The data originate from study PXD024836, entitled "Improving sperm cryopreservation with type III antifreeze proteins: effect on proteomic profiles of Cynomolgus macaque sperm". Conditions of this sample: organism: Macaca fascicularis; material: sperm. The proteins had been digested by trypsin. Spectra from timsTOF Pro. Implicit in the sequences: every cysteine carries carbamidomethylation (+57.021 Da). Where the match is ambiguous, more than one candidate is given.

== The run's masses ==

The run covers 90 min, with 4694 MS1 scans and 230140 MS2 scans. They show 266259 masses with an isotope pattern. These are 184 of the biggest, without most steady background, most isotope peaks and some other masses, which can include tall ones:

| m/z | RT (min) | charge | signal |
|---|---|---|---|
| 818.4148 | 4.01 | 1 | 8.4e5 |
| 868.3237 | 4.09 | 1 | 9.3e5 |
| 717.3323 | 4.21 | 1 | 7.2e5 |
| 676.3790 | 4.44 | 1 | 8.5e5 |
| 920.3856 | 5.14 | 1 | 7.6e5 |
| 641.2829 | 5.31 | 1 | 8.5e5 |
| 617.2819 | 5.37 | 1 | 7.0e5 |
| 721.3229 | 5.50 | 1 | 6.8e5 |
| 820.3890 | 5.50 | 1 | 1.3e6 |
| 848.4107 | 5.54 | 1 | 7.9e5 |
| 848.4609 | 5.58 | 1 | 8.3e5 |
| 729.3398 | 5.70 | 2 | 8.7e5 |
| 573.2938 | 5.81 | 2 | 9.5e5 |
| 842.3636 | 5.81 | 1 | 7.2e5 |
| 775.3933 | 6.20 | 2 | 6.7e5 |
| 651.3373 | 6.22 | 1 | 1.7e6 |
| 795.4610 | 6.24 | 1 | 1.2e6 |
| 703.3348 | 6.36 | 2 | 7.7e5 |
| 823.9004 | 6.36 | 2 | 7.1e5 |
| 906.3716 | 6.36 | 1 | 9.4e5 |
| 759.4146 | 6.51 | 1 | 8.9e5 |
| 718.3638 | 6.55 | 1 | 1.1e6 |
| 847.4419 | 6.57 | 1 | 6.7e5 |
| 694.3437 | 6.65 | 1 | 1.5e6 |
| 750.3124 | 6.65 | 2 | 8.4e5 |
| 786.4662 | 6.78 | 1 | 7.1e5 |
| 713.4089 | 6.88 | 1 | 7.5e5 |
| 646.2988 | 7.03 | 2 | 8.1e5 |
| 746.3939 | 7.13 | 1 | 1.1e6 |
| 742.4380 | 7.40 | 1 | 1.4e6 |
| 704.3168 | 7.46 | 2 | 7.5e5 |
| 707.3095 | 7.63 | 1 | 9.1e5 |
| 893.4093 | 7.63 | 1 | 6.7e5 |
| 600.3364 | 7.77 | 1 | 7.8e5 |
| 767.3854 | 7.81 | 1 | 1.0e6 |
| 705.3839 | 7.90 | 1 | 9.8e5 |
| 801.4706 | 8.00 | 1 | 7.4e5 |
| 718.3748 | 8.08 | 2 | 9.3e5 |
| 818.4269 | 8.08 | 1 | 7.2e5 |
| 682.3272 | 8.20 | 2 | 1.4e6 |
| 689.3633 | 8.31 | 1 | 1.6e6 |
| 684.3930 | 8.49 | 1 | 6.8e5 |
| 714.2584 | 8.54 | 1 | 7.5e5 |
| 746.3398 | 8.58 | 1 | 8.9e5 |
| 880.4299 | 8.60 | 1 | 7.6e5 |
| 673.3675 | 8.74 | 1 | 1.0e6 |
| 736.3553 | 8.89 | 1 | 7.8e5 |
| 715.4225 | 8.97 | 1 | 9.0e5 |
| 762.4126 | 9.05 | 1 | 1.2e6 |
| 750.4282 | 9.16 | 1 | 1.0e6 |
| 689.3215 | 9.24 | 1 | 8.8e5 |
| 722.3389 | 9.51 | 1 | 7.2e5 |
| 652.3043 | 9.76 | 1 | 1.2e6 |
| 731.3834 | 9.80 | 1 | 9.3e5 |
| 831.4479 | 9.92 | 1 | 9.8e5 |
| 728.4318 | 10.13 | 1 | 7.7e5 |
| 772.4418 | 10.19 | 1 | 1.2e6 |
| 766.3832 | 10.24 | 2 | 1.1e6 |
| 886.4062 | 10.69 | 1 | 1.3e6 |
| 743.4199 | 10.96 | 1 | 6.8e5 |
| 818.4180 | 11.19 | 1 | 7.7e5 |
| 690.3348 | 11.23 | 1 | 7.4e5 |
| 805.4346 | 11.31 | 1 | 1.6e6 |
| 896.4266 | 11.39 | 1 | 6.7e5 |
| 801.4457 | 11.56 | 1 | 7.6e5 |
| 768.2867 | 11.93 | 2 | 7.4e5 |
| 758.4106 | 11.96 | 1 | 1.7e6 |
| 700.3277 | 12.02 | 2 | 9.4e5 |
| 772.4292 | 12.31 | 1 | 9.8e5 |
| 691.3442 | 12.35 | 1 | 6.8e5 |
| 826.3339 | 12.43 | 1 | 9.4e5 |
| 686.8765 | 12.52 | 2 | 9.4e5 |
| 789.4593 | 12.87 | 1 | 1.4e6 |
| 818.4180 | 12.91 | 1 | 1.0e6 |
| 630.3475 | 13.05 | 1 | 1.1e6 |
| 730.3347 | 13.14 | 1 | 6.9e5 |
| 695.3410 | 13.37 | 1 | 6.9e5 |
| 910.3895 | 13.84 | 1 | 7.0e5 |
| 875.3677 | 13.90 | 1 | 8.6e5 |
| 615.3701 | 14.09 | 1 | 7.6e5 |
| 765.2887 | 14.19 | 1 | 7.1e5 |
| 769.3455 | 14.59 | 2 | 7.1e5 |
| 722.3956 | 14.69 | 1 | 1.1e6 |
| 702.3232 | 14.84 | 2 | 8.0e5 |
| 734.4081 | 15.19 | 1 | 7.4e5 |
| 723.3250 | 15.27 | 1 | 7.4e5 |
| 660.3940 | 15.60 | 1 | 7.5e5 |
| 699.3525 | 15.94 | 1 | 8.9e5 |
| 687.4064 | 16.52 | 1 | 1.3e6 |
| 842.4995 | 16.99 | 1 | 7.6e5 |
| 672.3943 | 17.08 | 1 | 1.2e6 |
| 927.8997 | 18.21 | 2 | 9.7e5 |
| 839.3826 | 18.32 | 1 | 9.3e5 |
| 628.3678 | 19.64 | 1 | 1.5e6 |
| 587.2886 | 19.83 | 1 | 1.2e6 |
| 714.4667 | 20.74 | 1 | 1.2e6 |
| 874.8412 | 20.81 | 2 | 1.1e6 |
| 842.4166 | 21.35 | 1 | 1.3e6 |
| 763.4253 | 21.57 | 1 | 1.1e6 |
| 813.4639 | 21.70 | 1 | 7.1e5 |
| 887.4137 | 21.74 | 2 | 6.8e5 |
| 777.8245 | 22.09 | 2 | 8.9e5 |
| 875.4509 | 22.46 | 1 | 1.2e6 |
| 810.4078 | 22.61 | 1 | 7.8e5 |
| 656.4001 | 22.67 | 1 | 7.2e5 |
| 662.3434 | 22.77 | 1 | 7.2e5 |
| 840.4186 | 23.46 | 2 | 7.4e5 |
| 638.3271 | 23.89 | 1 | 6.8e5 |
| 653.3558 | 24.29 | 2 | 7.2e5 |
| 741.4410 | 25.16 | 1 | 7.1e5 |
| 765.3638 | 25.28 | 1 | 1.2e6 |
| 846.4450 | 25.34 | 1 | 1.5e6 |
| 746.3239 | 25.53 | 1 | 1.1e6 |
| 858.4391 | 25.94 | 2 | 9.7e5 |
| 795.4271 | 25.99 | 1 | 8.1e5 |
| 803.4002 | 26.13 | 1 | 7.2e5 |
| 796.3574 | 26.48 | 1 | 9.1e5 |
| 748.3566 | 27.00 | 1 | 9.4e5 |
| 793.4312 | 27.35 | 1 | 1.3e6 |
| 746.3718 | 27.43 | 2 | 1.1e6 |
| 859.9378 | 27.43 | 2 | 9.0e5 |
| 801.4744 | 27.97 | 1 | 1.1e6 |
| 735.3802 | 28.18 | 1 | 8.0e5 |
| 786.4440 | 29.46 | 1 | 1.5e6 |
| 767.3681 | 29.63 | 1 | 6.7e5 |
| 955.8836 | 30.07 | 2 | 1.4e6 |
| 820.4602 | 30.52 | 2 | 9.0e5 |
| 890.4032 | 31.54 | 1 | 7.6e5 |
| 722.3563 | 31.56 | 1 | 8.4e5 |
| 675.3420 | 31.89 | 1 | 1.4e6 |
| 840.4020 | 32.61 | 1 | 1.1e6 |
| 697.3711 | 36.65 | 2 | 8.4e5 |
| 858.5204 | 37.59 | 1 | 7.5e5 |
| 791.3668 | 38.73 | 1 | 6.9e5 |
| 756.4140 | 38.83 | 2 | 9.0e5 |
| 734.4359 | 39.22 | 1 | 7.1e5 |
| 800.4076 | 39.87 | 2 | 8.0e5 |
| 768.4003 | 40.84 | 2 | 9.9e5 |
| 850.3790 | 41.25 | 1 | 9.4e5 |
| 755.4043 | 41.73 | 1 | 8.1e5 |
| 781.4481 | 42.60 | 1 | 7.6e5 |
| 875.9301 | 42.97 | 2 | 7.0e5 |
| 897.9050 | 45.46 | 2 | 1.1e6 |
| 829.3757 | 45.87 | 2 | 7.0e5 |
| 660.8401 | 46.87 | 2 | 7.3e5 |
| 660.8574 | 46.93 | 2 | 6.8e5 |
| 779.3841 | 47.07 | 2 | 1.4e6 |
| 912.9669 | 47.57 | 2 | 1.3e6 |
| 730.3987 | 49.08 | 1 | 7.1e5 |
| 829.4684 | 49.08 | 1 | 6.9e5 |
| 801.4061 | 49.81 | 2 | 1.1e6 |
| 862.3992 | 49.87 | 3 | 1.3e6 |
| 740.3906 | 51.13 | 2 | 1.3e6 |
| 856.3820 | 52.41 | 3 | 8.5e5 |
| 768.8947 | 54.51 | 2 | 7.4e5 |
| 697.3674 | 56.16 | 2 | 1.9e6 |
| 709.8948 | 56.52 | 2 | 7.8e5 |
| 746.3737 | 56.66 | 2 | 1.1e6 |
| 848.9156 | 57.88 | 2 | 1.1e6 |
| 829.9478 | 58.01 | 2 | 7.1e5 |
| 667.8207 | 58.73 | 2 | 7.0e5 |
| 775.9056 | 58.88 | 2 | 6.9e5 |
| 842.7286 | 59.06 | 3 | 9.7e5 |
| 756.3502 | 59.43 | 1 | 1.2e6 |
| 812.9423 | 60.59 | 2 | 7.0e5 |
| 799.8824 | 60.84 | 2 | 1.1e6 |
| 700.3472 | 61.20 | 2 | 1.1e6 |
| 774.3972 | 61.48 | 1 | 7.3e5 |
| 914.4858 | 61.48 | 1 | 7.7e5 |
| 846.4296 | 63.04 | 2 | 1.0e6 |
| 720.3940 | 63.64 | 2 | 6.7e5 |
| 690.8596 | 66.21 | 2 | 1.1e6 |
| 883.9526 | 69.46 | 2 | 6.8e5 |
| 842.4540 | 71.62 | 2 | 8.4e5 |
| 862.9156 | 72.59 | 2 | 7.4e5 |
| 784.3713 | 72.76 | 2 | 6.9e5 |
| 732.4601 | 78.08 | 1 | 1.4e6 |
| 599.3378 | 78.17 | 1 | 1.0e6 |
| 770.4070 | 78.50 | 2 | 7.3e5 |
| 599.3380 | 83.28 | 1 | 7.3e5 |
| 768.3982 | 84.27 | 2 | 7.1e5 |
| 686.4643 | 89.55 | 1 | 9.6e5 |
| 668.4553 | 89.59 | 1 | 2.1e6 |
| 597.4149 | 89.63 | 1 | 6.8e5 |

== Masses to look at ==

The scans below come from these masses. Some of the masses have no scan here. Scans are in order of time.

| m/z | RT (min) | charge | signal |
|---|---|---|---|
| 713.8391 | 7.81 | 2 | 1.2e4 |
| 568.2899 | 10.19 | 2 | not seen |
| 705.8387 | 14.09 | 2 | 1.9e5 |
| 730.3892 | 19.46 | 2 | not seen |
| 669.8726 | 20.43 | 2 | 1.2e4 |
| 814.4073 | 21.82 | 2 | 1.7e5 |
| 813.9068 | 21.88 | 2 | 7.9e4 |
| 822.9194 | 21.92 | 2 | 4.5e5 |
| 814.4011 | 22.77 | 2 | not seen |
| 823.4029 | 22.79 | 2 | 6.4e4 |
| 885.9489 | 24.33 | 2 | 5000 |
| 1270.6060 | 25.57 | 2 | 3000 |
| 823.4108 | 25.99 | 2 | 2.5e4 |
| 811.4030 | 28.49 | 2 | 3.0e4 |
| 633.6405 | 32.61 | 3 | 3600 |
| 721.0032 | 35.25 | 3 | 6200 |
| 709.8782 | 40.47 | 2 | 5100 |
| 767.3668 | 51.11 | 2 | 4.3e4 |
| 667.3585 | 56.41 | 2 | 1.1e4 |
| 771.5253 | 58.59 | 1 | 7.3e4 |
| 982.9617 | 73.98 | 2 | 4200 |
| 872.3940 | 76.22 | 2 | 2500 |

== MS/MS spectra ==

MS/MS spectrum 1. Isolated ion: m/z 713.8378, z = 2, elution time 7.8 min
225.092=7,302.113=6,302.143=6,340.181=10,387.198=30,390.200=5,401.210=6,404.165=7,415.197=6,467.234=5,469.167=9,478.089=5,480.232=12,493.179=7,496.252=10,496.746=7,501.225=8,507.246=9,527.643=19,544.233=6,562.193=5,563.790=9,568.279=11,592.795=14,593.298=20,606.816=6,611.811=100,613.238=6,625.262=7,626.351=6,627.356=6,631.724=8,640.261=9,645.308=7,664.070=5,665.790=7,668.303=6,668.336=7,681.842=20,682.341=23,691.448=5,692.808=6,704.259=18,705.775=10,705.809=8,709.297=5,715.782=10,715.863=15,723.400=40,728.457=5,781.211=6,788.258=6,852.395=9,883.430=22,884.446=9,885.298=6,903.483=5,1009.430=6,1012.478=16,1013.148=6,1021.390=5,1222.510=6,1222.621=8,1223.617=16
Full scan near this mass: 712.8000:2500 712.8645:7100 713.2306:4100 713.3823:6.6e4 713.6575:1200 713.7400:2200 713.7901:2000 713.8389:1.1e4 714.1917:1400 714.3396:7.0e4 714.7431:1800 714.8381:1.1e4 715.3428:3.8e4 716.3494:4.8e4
Explained peaks:
| m/z | ion |
|---|---|
| 401.21 | y3+ |
| 626.35 | y5+ |
| 723.40 | y6+ |
| 883.43 | y7+ |
| 1012.48 | y8+ |
| 1222.62 | y10+ |
| 611.81 | y10++ |
| 302.11 | b3+ |
| 415.20 | b4+ |
| 544.23 | b5+ |
| 704.26 | b6+ |
| 1009.43 | b9-NH3+ |
| 681.84 | prec-CH4SO++ |
| 340.18 | internal PLE |
| 682.34 | prec-CH4SO++ isotope |
ID: GM[Oxidation]PLECPPKPER (99%)

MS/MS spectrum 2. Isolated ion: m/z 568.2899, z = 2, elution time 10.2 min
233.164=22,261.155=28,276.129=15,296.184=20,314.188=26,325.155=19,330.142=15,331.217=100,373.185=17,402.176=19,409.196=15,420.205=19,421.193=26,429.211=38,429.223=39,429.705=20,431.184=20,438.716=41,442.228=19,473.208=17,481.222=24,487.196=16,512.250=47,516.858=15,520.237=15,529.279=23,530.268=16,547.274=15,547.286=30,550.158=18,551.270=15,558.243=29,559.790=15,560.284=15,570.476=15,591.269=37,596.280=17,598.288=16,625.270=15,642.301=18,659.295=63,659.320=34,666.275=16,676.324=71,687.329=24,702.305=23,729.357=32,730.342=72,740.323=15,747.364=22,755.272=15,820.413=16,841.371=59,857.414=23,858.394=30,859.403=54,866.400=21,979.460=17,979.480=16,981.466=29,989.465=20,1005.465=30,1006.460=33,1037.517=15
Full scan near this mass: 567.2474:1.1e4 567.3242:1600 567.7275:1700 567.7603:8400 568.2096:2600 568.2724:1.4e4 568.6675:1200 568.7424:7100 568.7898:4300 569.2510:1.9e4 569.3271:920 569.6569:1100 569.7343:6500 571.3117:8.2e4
Explained peaks:
| m/z | ion |
|---|---|
| 331.22 | y2+ |
| 547.29 | y4+ |
| 676.32 | y5+ |
| 747.36 | y6+ |
| 261.16 | b2+ |
| 314.19 | y2-NH3+ |
| 529.28 | y4-H2O+ |
| 659.30 | y5-NH3+ |
| 729.36 | y6-H2O+ |
| 730.34 | y6-NH3+ |
| 857.41 | y7-H2O+ |
| 858.39 | y7-NH3+ |
| 429.21 | y7-H2O++ |
| 429.71 | y7-NH3++ |
| 1005.47 | y8-NH3+ |
| 233.16 | a2+ |
| 1006.46 | y8-NH3+ isotope |
ID: LFQAETDRR (99%)

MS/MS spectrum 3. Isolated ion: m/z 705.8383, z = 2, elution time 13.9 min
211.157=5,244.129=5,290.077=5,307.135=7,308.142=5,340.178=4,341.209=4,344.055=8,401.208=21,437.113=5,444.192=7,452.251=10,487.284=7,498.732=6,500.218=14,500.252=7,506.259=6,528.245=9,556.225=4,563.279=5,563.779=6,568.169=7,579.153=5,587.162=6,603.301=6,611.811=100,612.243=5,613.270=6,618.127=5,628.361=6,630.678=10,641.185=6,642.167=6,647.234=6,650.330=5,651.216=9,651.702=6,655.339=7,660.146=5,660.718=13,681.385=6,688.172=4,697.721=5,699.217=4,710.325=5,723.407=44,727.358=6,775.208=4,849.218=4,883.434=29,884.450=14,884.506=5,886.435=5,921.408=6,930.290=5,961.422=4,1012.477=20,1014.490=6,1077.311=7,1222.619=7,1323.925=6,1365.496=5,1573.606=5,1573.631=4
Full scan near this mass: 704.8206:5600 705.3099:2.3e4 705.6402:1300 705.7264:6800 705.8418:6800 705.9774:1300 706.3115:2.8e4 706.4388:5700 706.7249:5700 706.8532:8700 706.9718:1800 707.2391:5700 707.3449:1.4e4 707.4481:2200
Relative to scan 1, this peptide measures about 16.00 Da lighter. Recurring here: that scan's y3+, y6+, y7+, y8+, y10+ and y10++. Shifted by that mass: scan 1's b5+ to 528.25.
Explained peaks:
| m/z | ion |
|---|---|
| 401.21 | y3+ |
| 723.41 | y6+ |
| 883.43 | y7+ |
| 1012.48 | y8+ |
| 563.28 | y9++ |
| 1222.62 | y10+ |
| 611.81 | y10++ |
| 528.25 | b5+ |
| 603.30 | y10-NH3++ |
| 290.08 | internal EC |
| 563.78 | y9++ isotope |
ID: GMPLECPPKPER (99%)

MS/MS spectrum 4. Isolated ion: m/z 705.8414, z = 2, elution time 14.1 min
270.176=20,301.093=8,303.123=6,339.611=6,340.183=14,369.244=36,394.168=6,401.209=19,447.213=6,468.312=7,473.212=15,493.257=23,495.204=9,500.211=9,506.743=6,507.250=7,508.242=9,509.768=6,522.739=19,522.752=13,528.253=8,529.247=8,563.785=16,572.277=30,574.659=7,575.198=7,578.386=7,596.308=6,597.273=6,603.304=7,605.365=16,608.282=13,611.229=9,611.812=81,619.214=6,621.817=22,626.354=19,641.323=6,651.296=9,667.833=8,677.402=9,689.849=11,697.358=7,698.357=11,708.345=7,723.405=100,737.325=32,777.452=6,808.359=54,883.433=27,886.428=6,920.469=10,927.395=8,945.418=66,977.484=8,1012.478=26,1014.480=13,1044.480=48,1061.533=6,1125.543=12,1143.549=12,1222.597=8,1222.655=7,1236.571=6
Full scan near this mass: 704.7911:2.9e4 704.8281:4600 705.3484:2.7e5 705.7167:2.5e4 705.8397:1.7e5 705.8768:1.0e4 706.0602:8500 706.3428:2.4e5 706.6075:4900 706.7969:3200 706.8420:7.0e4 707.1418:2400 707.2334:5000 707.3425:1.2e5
The same precursor as scan 3 and at about the same time. Shared peaks include scan 3's b5+, y3+, y6+, y7+, y8+, y10+ and y10++.
Explained peaks:
| m/z | ion |
|---|---|
| 401.21 | y3+ |
| 626.35 | y5+ |
| 723.41 | y6+ |
| 883.43 | y7+ |
| 1012.48 | y8+ |
| 506.74 | y8++ |
| 1125.54 | y9+ |
| 1222.60 | y10+ |
| 611.81 | y10++ |
| 528.25 | b5+ |
| 1236.57 | b11+ |
| 603.30 | y10-NH3++ |
| 340.18 | internal PLE |
| 500.21 | internal PLEC |
| 507.25 | y8++ isotope |
ID: GMPLECPPKPER (99%)

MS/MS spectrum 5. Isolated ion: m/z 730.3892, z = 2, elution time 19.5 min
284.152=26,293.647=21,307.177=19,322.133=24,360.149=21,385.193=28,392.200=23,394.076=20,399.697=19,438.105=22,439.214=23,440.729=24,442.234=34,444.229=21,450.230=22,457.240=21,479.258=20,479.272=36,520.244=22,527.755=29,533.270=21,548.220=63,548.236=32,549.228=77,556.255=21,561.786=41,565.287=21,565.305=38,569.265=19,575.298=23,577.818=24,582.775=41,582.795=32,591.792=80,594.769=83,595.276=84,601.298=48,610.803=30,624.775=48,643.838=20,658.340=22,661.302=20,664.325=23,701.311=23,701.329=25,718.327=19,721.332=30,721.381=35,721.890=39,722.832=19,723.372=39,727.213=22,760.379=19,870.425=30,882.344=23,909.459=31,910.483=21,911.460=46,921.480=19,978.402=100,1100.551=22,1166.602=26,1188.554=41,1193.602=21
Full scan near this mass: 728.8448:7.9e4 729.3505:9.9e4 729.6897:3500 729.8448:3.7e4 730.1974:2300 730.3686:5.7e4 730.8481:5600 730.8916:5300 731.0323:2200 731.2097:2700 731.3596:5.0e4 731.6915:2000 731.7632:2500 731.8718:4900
Explained peaks:
| m/z | ion |
|---|---|
| 565.31 | b5+ |
| 723.37 | b7+ |
| 591.79 | b11-H2O++ |
| 721.38 | prec-H2O++ |
| 721.89 | prec-NH3++ |
ID: VPRPDTGFQTTIK (60%)

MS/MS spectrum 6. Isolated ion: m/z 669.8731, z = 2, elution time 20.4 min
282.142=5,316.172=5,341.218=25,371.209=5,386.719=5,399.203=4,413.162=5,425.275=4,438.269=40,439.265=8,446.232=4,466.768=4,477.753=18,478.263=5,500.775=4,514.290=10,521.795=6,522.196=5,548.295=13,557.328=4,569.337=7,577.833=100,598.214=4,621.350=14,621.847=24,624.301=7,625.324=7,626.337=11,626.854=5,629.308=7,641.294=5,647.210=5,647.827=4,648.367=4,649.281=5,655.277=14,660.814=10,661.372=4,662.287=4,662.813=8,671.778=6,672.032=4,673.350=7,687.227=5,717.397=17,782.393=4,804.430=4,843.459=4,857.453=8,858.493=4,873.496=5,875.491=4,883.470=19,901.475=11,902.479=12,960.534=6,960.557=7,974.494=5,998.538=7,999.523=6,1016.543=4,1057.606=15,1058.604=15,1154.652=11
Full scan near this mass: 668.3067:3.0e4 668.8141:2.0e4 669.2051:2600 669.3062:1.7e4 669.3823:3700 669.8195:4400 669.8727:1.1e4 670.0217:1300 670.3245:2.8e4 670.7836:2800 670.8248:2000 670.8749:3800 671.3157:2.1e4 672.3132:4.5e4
Explained peaks:
| m/z | ion |
|---|---|
| 341.22 | y3+ |
| 438.27 | y4+ |
| 960.56 | y9+ |
| 1057.61 | y10+ |
| 1154.65 | y11+ |
| 577.83 | y11++ |
| 621.35 | y12++ |
| 282.14 | b3+ |
| 901.48 | b9+ |
| 998.54 | b10+ |
| 548.30 | b11++ |
| 883.47 | b9-H2O+ |
| 661.37 | prec-NH3++ |
| 902.48 | b9+ isotope |
| 1058.60 | y10+ isotope |
ID: PSPPPRPATPPPK (99%)

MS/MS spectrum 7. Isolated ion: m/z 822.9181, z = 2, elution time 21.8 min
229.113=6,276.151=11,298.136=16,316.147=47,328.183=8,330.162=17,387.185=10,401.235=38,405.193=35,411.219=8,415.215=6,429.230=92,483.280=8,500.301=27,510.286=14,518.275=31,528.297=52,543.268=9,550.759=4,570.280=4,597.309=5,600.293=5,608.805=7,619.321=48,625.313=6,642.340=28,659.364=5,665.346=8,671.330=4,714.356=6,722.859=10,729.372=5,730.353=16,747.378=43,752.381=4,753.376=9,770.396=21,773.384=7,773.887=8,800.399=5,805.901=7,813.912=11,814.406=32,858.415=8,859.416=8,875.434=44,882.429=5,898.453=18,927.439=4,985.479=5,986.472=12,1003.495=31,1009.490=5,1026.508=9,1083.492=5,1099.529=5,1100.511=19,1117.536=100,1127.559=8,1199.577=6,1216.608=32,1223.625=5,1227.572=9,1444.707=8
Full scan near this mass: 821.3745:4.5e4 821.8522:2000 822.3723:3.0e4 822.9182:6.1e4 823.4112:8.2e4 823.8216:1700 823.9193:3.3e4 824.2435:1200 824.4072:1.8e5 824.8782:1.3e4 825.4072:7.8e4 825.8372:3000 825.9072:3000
Explained peaks:
| m/z | ion |
|---|---|
| 276.15 | y2+ |
| 405.19 | y3+ |
| 518.28 | y4+ |
| 619.32 | y5+ |
| 747.38 | y6+ |
| 875.43 | y7+ |
| 1003.50 | y8+ |
| 1117.54 | y9+ |
| 1216.61 | y10+ |
| 608.81 | y10++ |
| 665.35 | y11++ |
| 1444.71 | y12+ |
| 722.86 | y12++ |
| 773.38 | y13++ |
| 316.15 | b3+ |
| 429.23 | b4+ |
| 528.30 | b5+ |
| 642.34 | b6+ |
| 770.40 | b7+ |
| 898.45 | b8+ |
| 1026.51 | b9+ |
| 1127.56 | b10+ |
| 387.19 | y3-H2O+ |
| 729.37 | y6-H2O+ |
| 730.35 | y6-NH3+ |
| 858.42 | y7-NH3+ |
| 985.48 | y8-H2O+ |
| 986.47 | y8-NH3+ |
| 1099.53 | y9-H2O+ |
| 1100.51 | y9-NH3+ |
| 550.76 | y9-NH3++ |
| 1199.58 | y10-NH3+ |
| 600.29 | y10-NH3++ |
| 298.14 | b3-H2O+ |
| 411.22 | b4-H2O+ |
| 510.29 | b5-H2O+ |
| 625.31 | b6-NH3+ |
| 752.38 | b7-H2O+ |
| 753.38 | b7-NH3+ |
| 1009.49 | b9-NH3+ |
| 1223.63 | b11-NH3+ |
| 401.24 | a4+ |
| 500.30 | a5+ |
| 813.91 | prec-H2O++ |
| 814.41 | prec-NH3++ |
| 328.18 | internal DLV |
| 330.16 | internal TDL |
| 773.89 | y13++ isotope |
| 859.42 | y7-NH3+ isotope |
ID: VTDLVNQQQTLEEK (99%)

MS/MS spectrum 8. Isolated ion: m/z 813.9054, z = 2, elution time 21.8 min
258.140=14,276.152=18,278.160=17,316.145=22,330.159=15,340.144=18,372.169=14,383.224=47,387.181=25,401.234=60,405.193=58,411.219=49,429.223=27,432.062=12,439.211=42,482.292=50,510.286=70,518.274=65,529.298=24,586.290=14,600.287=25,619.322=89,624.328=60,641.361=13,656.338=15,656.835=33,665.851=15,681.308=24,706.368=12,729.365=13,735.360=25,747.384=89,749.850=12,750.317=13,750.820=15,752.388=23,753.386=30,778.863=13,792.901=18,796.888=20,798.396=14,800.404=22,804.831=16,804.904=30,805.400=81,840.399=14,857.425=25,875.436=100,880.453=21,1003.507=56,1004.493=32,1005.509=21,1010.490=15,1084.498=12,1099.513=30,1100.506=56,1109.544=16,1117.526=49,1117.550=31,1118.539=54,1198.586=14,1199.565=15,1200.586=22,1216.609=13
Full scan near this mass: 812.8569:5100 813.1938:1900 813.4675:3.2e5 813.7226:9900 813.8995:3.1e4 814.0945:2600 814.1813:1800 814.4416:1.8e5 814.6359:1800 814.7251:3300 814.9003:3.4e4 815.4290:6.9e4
Explained peaks:
| m/z | ion |
|---|---|
| 276.15 | y2+ |
| 405.19 | y3+ |
| 518.27 | y4+ |
| 619.32 | y5+ |
| 747.38 | y6+ |
| 875.44 | y7+ |
| 1117.53 | y9+ |
| 1216.61 | y10+ |
| 411.22 | b4+ |
| 510.29 | b5+ |
| 624.33 | b6+ |
| 752.39 | b7+ |
| 1109.54 | b10+ |
| 258.14 | y2-H2O+ |
| 387.18 | y3-H2O+ |
| 729.37 | y6-H2O+ |
| 857.43 | y7-H2O+ |
| 1100.51 | y9-NH3+ |
| 1198.59 | y10-H2O+ |
| 1199.57 | y10-NH3+ |
| 600.29 | y10-NH3++ |
| 656.34 | y11-H2O++ |
| 656.84 | y11-NH3++ |
| 735.36 | b7-NH3+ |
| 383.22 | a4+ |
| 482.29 | a5+ |
| 804.90 | prec-H2O++ |
| 805.40 | prec-NH3++ |
| 1118.54 | y9+ isotope |
ID: VT[Dehydrated]DLVNQQQTLEEK (50%); alternatively VTD[Dehydrated]LVNQQQTLEEK (30%)

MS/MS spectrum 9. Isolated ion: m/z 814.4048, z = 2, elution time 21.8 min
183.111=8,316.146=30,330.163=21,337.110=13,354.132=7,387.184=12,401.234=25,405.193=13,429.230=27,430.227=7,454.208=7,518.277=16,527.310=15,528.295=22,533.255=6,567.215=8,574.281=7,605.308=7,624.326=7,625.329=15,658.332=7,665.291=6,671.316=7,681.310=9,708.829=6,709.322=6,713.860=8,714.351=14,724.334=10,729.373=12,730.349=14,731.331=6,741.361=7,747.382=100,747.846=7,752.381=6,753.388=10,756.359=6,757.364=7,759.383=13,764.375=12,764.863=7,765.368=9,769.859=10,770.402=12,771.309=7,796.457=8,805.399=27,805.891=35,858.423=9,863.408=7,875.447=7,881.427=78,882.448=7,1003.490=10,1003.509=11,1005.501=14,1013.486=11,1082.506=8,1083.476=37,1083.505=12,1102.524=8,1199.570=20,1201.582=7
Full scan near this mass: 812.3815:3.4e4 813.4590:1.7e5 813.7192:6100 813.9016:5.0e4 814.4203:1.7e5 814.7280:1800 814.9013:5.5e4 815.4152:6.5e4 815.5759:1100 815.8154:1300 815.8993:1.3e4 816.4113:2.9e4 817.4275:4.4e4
Relative to scan 7, the neutral mass is about 17.03 Da lighter. Recurring here: that scan's b3+, b4+, b5+, y3+, y4+, y6+, y7+ and y8+. Moved by the same mass, divided by the ion's charge: scan 7's b8+ to 881.43, y10+ to 1199.57, y12++ to 714.35, y13++ to 764.86.
Explained peaks:
| m/z | ion |
|---|---|
| 405.19 | y3+ |
| 518.28 | y4+ |
| 747.38 | y6+ |
| 875.45 | y7+ |
| 1003.51 | y8+ |
| 1199.57 | y10+ |
| 714.35 | y12++ |
| 764.86 | y13++ |
| 316.15 | b3+ |
| 429.23 | b4+ |
| 528.30 | b5+ |
| 625.33 | b6+ |
| 753.39 | b7+ |
| 881.43 | b8+ |
| 387.18 | y3-H2O+ |
| 729.37 | y6-H2O+ |
| 730.35 | y6-NH3+ |
| 858.42 | y7-NH3+ |
| 1082.51 | y9-H2O+ |
| 1083.51 | y9-NH3+ |
| 756.36 | y13-NH3++ |
| 183.11 | b2-H2O+ |
| 863.41 | b8-H2O+ |
| 401.23 | a4+ |
| 805.40 | prec-H2O++ |
| 805.89 | prec-NH3++ |
| 330.16 | internal TDL |
| 765.37 | y13++ isotope |
ID: VTDLVN[Ammonia-loss]QQQTLEEK (80%); alternatively VTDLVNQ[Ammonia-loss]QQTLEEK (5%)

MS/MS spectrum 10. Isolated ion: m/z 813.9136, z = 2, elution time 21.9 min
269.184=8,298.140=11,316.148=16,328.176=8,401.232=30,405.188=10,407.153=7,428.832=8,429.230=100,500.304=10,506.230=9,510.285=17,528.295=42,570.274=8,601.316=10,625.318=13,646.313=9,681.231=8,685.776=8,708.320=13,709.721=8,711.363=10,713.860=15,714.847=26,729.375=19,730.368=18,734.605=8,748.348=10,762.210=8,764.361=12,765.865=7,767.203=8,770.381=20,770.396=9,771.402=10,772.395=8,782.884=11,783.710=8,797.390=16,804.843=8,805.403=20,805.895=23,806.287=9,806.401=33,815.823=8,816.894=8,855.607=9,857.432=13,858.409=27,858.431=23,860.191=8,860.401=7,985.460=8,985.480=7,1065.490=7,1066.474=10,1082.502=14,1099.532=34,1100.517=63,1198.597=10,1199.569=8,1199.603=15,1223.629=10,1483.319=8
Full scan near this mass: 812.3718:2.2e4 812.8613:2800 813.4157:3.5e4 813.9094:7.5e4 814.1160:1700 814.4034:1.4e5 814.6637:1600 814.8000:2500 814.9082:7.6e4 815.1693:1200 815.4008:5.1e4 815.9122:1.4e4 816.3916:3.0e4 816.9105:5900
Compared with scan 7, this peptide measures about 18.01 Da lighter. The peaks in common include scan 7's b3+, b4+, b5+ and b7+. Shifted by that mass: scan 7's y5+ to 601.32, y6+ to 729.38, y7+ to 857.43, y8+ to 985.48, y9+ to 1099.53.
Explained peaks:
| m/z | ion |
|---|---|
| 601.32 | y5+ |
| 729.38 | y6+ |
| 857.43 | y7+ |
| 985.48 | y8+ |
| 1099.53 | y9+ |
| 1198.60 | y10+ |
| 713.86 | y12++ |
| 316.15 | b3+ |
| 429.23 | b4+ |
| 528.30 | b5+ |
| 770.40 | b7+ |
| 711.36 | y6-H2O+ |
| 1082.50 | y9-NH3+ |
| 298.14 | b3-H2O+ |
| 510.29 | b5-H2O+ |
| 625.32 | b6-NH3+ |
| 500.30 | a5+ |
| 805.40 | prec-NH3++ |
ID: VTDLVNQQQT[Dehydrated]LEEK (65%); alternatively VTDLVNQQQTLE[Dehydrated]EK (10%); alternatively VTDLVNQQQTLEE[Dehydrated]K (10%)

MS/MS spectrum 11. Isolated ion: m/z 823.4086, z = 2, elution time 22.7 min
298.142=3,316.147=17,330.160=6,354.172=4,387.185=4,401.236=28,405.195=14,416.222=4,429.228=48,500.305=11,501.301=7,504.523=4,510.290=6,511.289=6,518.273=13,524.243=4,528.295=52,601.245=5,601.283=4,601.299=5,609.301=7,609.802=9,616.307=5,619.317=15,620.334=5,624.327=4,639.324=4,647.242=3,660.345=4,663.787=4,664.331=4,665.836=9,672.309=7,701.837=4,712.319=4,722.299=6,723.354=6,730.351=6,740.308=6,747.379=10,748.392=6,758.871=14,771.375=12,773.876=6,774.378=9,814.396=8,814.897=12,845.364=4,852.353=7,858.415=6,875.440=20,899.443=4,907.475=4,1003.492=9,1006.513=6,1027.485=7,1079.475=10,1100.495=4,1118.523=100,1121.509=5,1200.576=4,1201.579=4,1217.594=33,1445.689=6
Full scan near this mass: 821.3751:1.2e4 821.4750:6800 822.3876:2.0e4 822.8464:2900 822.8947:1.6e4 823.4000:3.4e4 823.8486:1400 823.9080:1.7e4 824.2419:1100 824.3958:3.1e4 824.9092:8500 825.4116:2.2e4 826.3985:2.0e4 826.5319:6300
Compared with scan 7, this peptide measures about 0.98 Da heavier. Shared peaks include scan 7's b4+, b5+, y3+, y4+, y5+, y6+, y7+ and y8+. Shifted by that mass: that scan's b7+ to 771.38, b8+ to 899.44, b9+ to 1027.49, y9+ to 1118.52, y10+ to 1217.59.
Explained peaks:
| m/z | ion |
|---|---|
| 405.20 | y3+ |
| 518.27 | y4+ |
| 619.32 | y5+ |
| 747.38 | y6+ |
| 875.44 | y7+ |
| 1003.49 | y8+ |
| 1118.52 | y9+ |
| 1217.59 | y10+ |
| 609.30 | y10++ |
| 665.84 | y11++ |
| 1445.69 | y12+ |
| 723.35 | y12++ |
| 773.88 | y13++ |
| 316.15 | b3+ |
| 429.23 | b4+ |
| 528.30 | b5+ |
| 771.38 | b7+ |
| 899.44 | b8+ |
| 1027.49 | b9+ |
| 387.19 | y3-H2O+ |
| 730.35 | y6-NH3+ |
| 858.42 | y7-NH3+ |
| 1100.50 | y9-H2O+ |
| 1200.58 | y10-NH3+ |
| 298.14 | b3-H2O+ |
| 510.29 | b5-H2O+ |
| 401.24 | a4+ |
| 500.31 | a5+ |
| 814.40 | prec-H2O++ |
| 814.90 | prec-NH3++ |
| 330.16 | internal TDL |
| 609.80 | y10++ isotope |
| 774.38 | y13++ isotope |
| 1201.58 | y10-NH3+ isotope |
ID: VTDLVN[Deamidated]QQQTLEEK (85%); alternatively VTDLVNQ[Deamidated]QQTLEEK (10%)

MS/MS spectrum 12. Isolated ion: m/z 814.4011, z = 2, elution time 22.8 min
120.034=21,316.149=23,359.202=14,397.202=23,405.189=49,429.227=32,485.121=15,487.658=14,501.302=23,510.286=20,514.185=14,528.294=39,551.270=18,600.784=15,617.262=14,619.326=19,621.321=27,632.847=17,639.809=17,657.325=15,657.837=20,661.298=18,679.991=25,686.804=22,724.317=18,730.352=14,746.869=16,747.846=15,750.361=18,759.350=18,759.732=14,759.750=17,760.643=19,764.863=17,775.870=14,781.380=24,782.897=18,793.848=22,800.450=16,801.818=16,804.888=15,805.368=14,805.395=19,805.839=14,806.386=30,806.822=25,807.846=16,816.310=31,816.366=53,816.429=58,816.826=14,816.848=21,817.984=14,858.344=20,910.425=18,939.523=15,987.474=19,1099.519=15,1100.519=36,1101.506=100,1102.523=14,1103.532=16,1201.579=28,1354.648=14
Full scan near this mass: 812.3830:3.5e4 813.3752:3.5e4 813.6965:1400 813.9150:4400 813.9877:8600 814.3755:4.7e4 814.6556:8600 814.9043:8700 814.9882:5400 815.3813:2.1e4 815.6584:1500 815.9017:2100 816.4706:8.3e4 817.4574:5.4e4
Explained peaks:
| m/z | ion |
|---|---|
| 405.19 | y3+ |
| 619.33 | y5+ |
| 730.35 | y6+ |
| 1100.52 | y9+ |
| 764.86 | y13++ |
| 316.15 | b3+ |
| 429.23 | b4+ |
| 528.29 | b5+ |
| 510.29 | b5-H2O+ |
| 805.40 | prec-H2O++ |
ID: VTDLVNQQQ[Ammonia-loss]TLEEK (20%); alternatively VTDLVN[Ammonia-loss]QQQTLEEK (5%)

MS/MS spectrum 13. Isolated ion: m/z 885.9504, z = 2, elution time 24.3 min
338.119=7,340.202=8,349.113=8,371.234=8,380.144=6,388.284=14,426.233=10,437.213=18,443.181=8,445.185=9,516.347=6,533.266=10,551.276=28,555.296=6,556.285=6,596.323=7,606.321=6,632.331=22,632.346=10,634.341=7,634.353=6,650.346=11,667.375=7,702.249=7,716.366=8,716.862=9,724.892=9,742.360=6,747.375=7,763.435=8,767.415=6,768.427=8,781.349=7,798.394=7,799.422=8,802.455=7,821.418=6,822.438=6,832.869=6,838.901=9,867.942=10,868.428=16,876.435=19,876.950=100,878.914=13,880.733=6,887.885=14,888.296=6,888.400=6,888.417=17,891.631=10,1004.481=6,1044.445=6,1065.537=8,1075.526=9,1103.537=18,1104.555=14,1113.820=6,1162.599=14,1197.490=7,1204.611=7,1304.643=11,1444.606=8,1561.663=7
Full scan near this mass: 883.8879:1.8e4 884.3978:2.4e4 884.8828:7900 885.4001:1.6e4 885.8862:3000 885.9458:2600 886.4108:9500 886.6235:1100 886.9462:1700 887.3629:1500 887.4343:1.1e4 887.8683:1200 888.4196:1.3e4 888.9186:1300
Explained peaks:
| m/z | ion |
|---|---|
| 388.28 | y3+ |
| 632.35 | y5+ |
| 747.38 | y6+ |
| 1103.54 | y9+ |
| 821.42 | y14++ |
| 767.42 | b7+ |
| 551.28 | b5-H2O+ |
ID: EPIQTVVEQDEDIKK (90%)

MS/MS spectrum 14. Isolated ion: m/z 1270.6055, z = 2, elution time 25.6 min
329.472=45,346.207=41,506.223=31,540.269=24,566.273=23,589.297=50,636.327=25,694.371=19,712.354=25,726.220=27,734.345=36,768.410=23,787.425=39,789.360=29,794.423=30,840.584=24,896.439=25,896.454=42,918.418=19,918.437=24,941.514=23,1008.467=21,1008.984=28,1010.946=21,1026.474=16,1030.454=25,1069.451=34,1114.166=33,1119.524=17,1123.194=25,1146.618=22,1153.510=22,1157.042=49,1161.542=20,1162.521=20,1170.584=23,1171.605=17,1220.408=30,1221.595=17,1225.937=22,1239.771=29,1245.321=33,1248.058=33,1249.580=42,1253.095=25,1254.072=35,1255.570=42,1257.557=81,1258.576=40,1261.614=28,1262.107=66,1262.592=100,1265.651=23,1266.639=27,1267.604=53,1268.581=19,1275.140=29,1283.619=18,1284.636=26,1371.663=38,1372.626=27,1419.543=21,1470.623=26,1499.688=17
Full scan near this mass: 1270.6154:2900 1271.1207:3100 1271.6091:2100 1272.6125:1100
Explained peaks:
| m/z | ion |
|---|---|
| 346.21 | y3+ |
| 589.30 | y5+ |
| 789.36 | y7+ |
| 1257.56 | y11+ |
| 1157.04 | y20++ |
| 1170.58 | b10+ |
| 794.42 | b7-H2O+ |
| 896.45 | b8-NH3+ |
| 1265.65 | b11-H2O+ |
| 1266.64 | b11-NH3+ |
| 1261.61 | prec-H2O++ |
| 1262.11 | prec-NH3++ |
ID: QVQLNQTTEQLPDQQAEDQQAK (90%)

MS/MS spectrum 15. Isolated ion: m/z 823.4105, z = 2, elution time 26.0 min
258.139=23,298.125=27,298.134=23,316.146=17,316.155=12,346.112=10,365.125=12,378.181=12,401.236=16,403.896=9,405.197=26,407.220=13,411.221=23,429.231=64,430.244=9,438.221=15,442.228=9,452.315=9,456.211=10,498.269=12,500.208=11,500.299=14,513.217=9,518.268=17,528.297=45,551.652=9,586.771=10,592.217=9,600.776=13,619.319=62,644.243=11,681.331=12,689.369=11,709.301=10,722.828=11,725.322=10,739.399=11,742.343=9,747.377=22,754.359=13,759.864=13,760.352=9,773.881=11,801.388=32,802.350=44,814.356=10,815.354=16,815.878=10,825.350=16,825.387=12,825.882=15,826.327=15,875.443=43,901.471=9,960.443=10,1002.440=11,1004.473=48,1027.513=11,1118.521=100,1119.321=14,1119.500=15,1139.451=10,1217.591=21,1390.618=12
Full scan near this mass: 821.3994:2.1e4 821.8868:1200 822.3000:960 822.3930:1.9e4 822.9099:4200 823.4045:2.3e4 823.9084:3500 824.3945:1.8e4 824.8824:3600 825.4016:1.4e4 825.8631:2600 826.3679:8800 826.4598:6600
Same precursor as scan 11, but 3 min later. A modification may sit on another residue here, which would move the fragments between the two sites. Recurring here: scan 11's y3+, y4+, y5+, y6+, y7+, y9+, y10+ and y13++.
Explained peaks:
| m/z | ion |
|---|---|
| 405.20 | y3+ |
| 518.27 | y4+ |
| 619.32 | y5+ |
| 747.38 | y6+ |
| 875.44 | y7+ |
| 438.22 | y7++ |
| 1004.47 | y8+ |
| 1118.52 | y9+ |
| 1217.59 | y10+ |
| 773.88 | y13++ |
| 316.15 | b3+ |
| 429.23 | b4+ |
| 528.30 | b5+ |
| 1027.51 | b9+ |
| 258.14 | y2-H2O+ |
| 600.78 | y10-NH3++ |
| 298.13 | b3-H2O+ |
| 411.22 | b4-H2O+ |
| 754.36 | b7-NH3+ |
| 401.24 | a4+ |
| 500.30 | a5+ |
| 442.23 | internal DLVN |
| 500.21 | internal NQ[Deamidated]QQ |
ID: VTDLVNQ[Deamidated]QQTLEEK (95%)

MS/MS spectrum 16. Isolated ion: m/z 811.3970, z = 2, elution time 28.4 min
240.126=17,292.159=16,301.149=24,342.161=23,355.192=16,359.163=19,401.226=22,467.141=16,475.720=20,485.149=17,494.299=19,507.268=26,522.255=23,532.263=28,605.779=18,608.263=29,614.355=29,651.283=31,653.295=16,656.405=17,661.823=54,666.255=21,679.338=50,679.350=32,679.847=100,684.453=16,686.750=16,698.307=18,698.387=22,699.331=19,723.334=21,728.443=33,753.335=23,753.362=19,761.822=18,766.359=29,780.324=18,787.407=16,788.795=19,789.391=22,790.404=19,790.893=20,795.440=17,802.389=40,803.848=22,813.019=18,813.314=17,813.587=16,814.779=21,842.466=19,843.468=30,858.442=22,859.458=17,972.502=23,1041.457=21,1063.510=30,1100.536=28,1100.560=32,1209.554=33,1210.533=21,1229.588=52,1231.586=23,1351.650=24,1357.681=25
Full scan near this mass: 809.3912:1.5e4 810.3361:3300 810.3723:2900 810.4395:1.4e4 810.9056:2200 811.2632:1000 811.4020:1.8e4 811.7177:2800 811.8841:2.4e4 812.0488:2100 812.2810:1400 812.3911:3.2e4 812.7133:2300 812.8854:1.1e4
Explained peaks:
| m/z | ion |
|---|---|
| 614.36 | y5+ |
| 842.47 | y7+ |
| 1100.56 | y9+ |
| 1229.59 | y10+ |
| 1357.68 | y11+ |
| 679.35 | y11++ |
| 522.26 | b4+ |
| 651.28 | b5+ |
| 780.32 | b6+ |
| 802.39 | prec-H2O++ |
ID: TYKEEEDLTLQPR (75%)

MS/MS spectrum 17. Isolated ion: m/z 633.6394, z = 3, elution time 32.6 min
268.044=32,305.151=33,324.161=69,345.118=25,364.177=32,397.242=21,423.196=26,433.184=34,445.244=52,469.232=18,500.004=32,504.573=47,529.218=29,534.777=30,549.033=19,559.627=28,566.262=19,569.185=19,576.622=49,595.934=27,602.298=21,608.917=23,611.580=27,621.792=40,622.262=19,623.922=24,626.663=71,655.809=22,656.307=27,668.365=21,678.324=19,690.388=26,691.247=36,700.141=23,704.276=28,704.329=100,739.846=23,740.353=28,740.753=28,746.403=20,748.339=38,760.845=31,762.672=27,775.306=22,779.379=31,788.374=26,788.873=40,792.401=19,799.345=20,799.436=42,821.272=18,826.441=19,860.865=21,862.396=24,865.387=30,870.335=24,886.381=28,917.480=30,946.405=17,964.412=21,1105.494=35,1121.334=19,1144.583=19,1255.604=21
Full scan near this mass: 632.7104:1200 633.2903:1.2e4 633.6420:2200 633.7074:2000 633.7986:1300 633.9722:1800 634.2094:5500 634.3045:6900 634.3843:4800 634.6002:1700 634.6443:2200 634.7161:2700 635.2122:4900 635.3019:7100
Explained peaks:
| m/z | ion |
|---|---|
| 655.81 | y11++ |
| 704.33 | y12++ |
| 739.85 | y13++ |
| 788.37 | y14++ |
| 324.16 | b3+ |
| 799.44 | b8+ |
| 779.38 | y14-H2O++ |
| 656.31 | y11++ isotope |
| 740.35 | y13++ isotope |
| 788.87 | y14++ isotope |
ID: SVHPAPPLHESMALEHF (65%)

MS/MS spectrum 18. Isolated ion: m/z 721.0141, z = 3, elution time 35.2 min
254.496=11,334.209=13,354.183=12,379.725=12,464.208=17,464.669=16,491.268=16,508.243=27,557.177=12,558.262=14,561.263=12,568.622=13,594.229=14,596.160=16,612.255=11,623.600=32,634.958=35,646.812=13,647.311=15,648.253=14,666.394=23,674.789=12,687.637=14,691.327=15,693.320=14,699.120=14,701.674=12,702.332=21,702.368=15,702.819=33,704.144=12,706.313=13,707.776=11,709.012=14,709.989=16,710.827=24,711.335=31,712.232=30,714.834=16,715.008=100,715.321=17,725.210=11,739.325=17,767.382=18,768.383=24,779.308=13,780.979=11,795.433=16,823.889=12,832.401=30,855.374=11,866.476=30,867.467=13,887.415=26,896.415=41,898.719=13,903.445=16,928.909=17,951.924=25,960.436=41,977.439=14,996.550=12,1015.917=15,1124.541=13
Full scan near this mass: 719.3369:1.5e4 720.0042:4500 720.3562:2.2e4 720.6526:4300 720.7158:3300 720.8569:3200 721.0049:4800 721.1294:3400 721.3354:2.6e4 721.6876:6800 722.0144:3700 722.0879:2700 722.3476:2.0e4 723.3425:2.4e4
Explained peaks:
| m/z | ion |
|---|---|
| 666.39 | y5+ |
| 795.43 | y6+ |
| 866.48 | y7+ |
| 646.81 | y10++ |
| 710.83 | y11++ |
| 767.38 | y12++ |
| 896.42 | y14++ |
| 960.44 | y15++ |
| 702.33 | y11-NH3++ |
| 887.42 | y14-H2O++ |
| 951.92 | y15-NH3++ |
| 674.79 | b11-H2O++ |
| 739.33 | b12-H2O++ |
| 928.91 | b15-NH3++ |
| 715.01 | prec-H2O+++ |
| 508.24 | internal ELQH |
| 647.31 | y10++ isotope |
ID: QLQEELQCHEAELQHLR (80%)

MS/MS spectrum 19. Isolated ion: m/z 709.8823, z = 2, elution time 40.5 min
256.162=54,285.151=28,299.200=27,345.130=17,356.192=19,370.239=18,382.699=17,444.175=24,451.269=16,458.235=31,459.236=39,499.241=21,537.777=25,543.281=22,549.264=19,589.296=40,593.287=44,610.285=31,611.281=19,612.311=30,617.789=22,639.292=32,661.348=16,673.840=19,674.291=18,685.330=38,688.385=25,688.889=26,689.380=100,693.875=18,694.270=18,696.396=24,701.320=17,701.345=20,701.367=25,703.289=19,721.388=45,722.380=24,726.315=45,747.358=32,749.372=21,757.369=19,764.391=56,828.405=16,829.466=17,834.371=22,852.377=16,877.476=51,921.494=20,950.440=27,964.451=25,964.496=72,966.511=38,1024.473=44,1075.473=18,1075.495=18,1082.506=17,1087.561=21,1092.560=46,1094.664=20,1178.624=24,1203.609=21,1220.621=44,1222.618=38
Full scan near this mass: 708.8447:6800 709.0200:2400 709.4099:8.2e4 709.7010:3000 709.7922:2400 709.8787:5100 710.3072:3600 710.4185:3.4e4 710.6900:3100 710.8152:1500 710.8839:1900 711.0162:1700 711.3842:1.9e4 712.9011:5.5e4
Explained peaks:
| m/z | ion |
|---|---|
| 593.29 | y5+ |
| 764.39 | y6+ |
| 382.70 | y6++ |
| 877.48 | y7+ |
| 964.50 | y8+ |
| 1092.56 | y9+ |
| 1220.62 | y11+ |
| 256.16 | b3+ |
| 747.36 | y6-NH3+ |
| 537.78 | y9-H2O++ |
| 1203.61 | y11-NH3+ |
| 701.37 | prec-NH3++ |
| 356.19 | internal VGAQ |
ID: VVGAQSLK[Carbamyl]EMVSK (90%)

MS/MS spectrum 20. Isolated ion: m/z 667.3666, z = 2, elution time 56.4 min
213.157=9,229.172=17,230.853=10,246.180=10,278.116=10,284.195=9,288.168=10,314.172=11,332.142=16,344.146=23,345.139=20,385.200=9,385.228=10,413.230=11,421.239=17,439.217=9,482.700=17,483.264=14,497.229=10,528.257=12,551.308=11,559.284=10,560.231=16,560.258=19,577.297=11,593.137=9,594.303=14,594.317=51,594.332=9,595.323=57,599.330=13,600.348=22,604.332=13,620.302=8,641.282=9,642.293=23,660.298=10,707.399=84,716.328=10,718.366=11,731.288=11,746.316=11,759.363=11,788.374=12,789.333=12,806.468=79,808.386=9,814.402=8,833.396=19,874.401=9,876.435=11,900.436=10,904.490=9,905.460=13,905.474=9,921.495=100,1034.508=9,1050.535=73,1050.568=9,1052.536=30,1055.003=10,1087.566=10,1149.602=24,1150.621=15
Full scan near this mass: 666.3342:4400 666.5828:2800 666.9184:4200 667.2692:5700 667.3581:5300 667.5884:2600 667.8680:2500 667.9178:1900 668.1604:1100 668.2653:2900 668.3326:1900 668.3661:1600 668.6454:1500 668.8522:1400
Explained peaks:
| m/z | ion |
|---|---|
| 246.18 | y2+ |
| 594.32 | y5+ |
| 707.40 | y6+ |
| 806.47 | y7+ |
| 921.50 | y8+ |
| 1050.54 | y9+ |
| 1149.60 | y10+ |
| 284.20 | b3+ |
| 413.23 | b4+ |
| 528.26 | b5+ |
| 577.30 | y5-NH3+ |
ID: ALVEDVINYAVK (99%)

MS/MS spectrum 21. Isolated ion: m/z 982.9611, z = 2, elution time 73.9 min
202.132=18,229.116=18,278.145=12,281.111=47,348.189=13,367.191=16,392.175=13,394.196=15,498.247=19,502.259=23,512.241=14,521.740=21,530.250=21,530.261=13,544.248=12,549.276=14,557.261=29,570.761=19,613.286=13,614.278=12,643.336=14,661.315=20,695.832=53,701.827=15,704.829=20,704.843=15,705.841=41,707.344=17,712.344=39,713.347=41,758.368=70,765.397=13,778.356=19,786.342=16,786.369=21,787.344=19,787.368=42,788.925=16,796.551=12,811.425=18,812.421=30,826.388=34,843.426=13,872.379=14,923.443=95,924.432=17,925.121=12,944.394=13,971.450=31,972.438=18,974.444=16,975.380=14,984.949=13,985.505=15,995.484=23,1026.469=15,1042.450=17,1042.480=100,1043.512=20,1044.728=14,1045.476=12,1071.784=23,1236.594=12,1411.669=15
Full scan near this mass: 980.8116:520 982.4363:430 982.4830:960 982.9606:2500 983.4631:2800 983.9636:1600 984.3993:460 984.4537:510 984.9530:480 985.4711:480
Explained peaks:
| m/z | ion |
|---|---|
| 281.11 | y2+ |
| 394.20 | y3+ |
| 557.26 | y4+ |
| 826.39 | y7+ |
| 923.44 | y8+ |
| 613.29 | b6+ |
| 712.34 | b7+ |
| 811.43 | b8+ |
| 971.45 | b9+ |
| 1042.48 | b10+ |
| 1236.59 | b12+ |
| 974.44 | prec-NH3++ |
| 348.19 | internal AYI |
| 530.26 | internal PPTAY |
| 661.32 | internal PTAYID |
ID: VPADTEVVCAPPTAYIDF (99%)

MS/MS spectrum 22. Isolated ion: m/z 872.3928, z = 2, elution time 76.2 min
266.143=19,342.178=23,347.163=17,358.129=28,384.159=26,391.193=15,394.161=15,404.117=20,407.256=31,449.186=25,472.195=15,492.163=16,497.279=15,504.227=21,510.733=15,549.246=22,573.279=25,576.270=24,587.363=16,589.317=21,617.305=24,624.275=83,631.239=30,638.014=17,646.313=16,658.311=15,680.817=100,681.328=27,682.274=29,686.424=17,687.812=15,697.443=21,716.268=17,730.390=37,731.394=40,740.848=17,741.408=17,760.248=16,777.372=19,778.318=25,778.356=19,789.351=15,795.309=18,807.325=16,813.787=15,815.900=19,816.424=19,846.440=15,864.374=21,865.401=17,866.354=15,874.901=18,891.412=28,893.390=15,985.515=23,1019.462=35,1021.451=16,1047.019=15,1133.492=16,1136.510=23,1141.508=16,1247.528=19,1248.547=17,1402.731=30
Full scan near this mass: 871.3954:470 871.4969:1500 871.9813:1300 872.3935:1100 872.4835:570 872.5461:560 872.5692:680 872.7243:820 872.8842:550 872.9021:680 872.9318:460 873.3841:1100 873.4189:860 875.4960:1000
Explained peaks:
| m/z | ion |
|---|---|
| 384.16 | y3+ |
| 617.31 | b5+ |
| 730.39 | b6+ |
| 1019.46 | b8+ |
| 1133.49 | b9+ |
| 1247.53 | b10+ |
ID: LPCVFICENNLYAM (85%)

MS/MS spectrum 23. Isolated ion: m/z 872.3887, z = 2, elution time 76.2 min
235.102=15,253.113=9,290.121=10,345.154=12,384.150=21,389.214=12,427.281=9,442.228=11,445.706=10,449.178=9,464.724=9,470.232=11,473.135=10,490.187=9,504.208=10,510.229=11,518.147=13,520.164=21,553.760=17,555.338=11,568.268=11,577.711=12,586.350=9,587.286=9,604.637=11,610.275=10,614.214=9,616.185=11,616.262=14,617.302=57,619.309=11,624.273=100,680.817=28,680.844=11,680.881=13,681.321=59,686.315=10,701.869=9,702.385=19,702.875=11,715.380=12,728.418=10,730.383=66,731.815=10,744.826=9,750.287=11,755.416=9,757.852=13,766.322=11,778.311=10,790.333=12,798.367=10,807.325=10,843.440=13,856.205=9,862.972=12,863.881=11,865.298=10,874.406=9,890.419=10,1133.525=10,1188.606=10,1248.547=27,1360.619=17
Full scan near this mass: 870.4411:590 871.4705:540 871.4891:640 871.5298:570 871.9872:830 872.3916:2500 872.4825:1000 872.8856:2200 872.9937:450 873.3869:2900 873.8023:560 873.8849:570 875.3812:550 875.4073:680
The same precursor as scan 22 and at about the same time. Recurring here: that scan's b5+, b6+ and y3+.
Explained peaks:
| m/z | ion |
|---|---|
| 384.15 | y3+ |
| 470.23 | b4+ |
| 617.30 | b5+ |
| 730.38 | b6+ |
| 890.42 | b7+ |
| 1360.62 | b11+ |
| 702.39 | a6+ |
| 863.88 | prec-NH3++ |
ID: LPCVFICENNLYAM (85%)

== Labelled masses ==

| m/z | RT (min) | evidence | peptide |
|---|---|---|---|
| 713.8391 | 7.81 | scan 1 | GM[Oxidation]PLECPPKPER |
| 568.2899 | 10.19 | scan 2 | LFQAETDRR |
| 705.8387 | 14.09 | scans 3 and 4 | GMPLECPPKPER |
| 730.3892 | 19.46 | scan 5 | VPRPDTGFQTTIK (uncertain) |
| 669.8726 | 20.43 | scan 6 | PSPPPRPATPPPK |
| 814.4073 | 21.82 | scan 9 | VTDLVN[Ammonia-loss]QQQTLEEK (site uncertain) |
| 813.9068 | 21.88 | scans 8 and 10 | VTDLVNQQQT[Dehydrated]LEEK (site uncertain) |
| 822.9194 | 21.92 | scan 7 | VTDLVNQQQTLEEK |
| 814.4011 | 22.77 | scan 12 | VTDLVNQQQ[Ammonia-loss]TLEEK (only a guess) |
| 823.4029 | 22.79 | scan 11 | VTDLVN[Deamidated]QQQTLEEK (site uncertain) |
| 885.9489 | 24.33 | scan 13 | EPIQTVVEQDEDIKK |
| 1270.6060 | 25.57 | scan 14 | QVQLNQTTEQLPDQQAEDQQAK |
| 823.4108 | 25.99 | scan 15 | VTDLVNQ[Deamidated]QQTLEEK |
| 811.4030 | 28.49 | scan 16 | TYKEEEDLTLQPR (uncertain) |
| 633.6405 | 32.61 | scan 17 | SVHPAPPLHESMALEHF (uncertain) |
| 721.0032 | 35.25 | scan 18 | QLQEELQCHEAELQHLR (uncertain) |
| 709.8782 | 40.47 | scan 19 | VVGAQSLK[Carbamyl]EMVSK |
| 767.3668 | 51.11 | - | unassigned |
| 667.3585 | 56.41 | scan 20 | ALVEDVINYAVK |
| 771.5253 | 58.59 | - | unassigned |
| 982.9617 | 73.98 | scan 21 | VPADTEVVCAPPTAYIDF |
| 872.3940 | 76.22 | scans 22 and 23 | LPCVFICENNLYAM |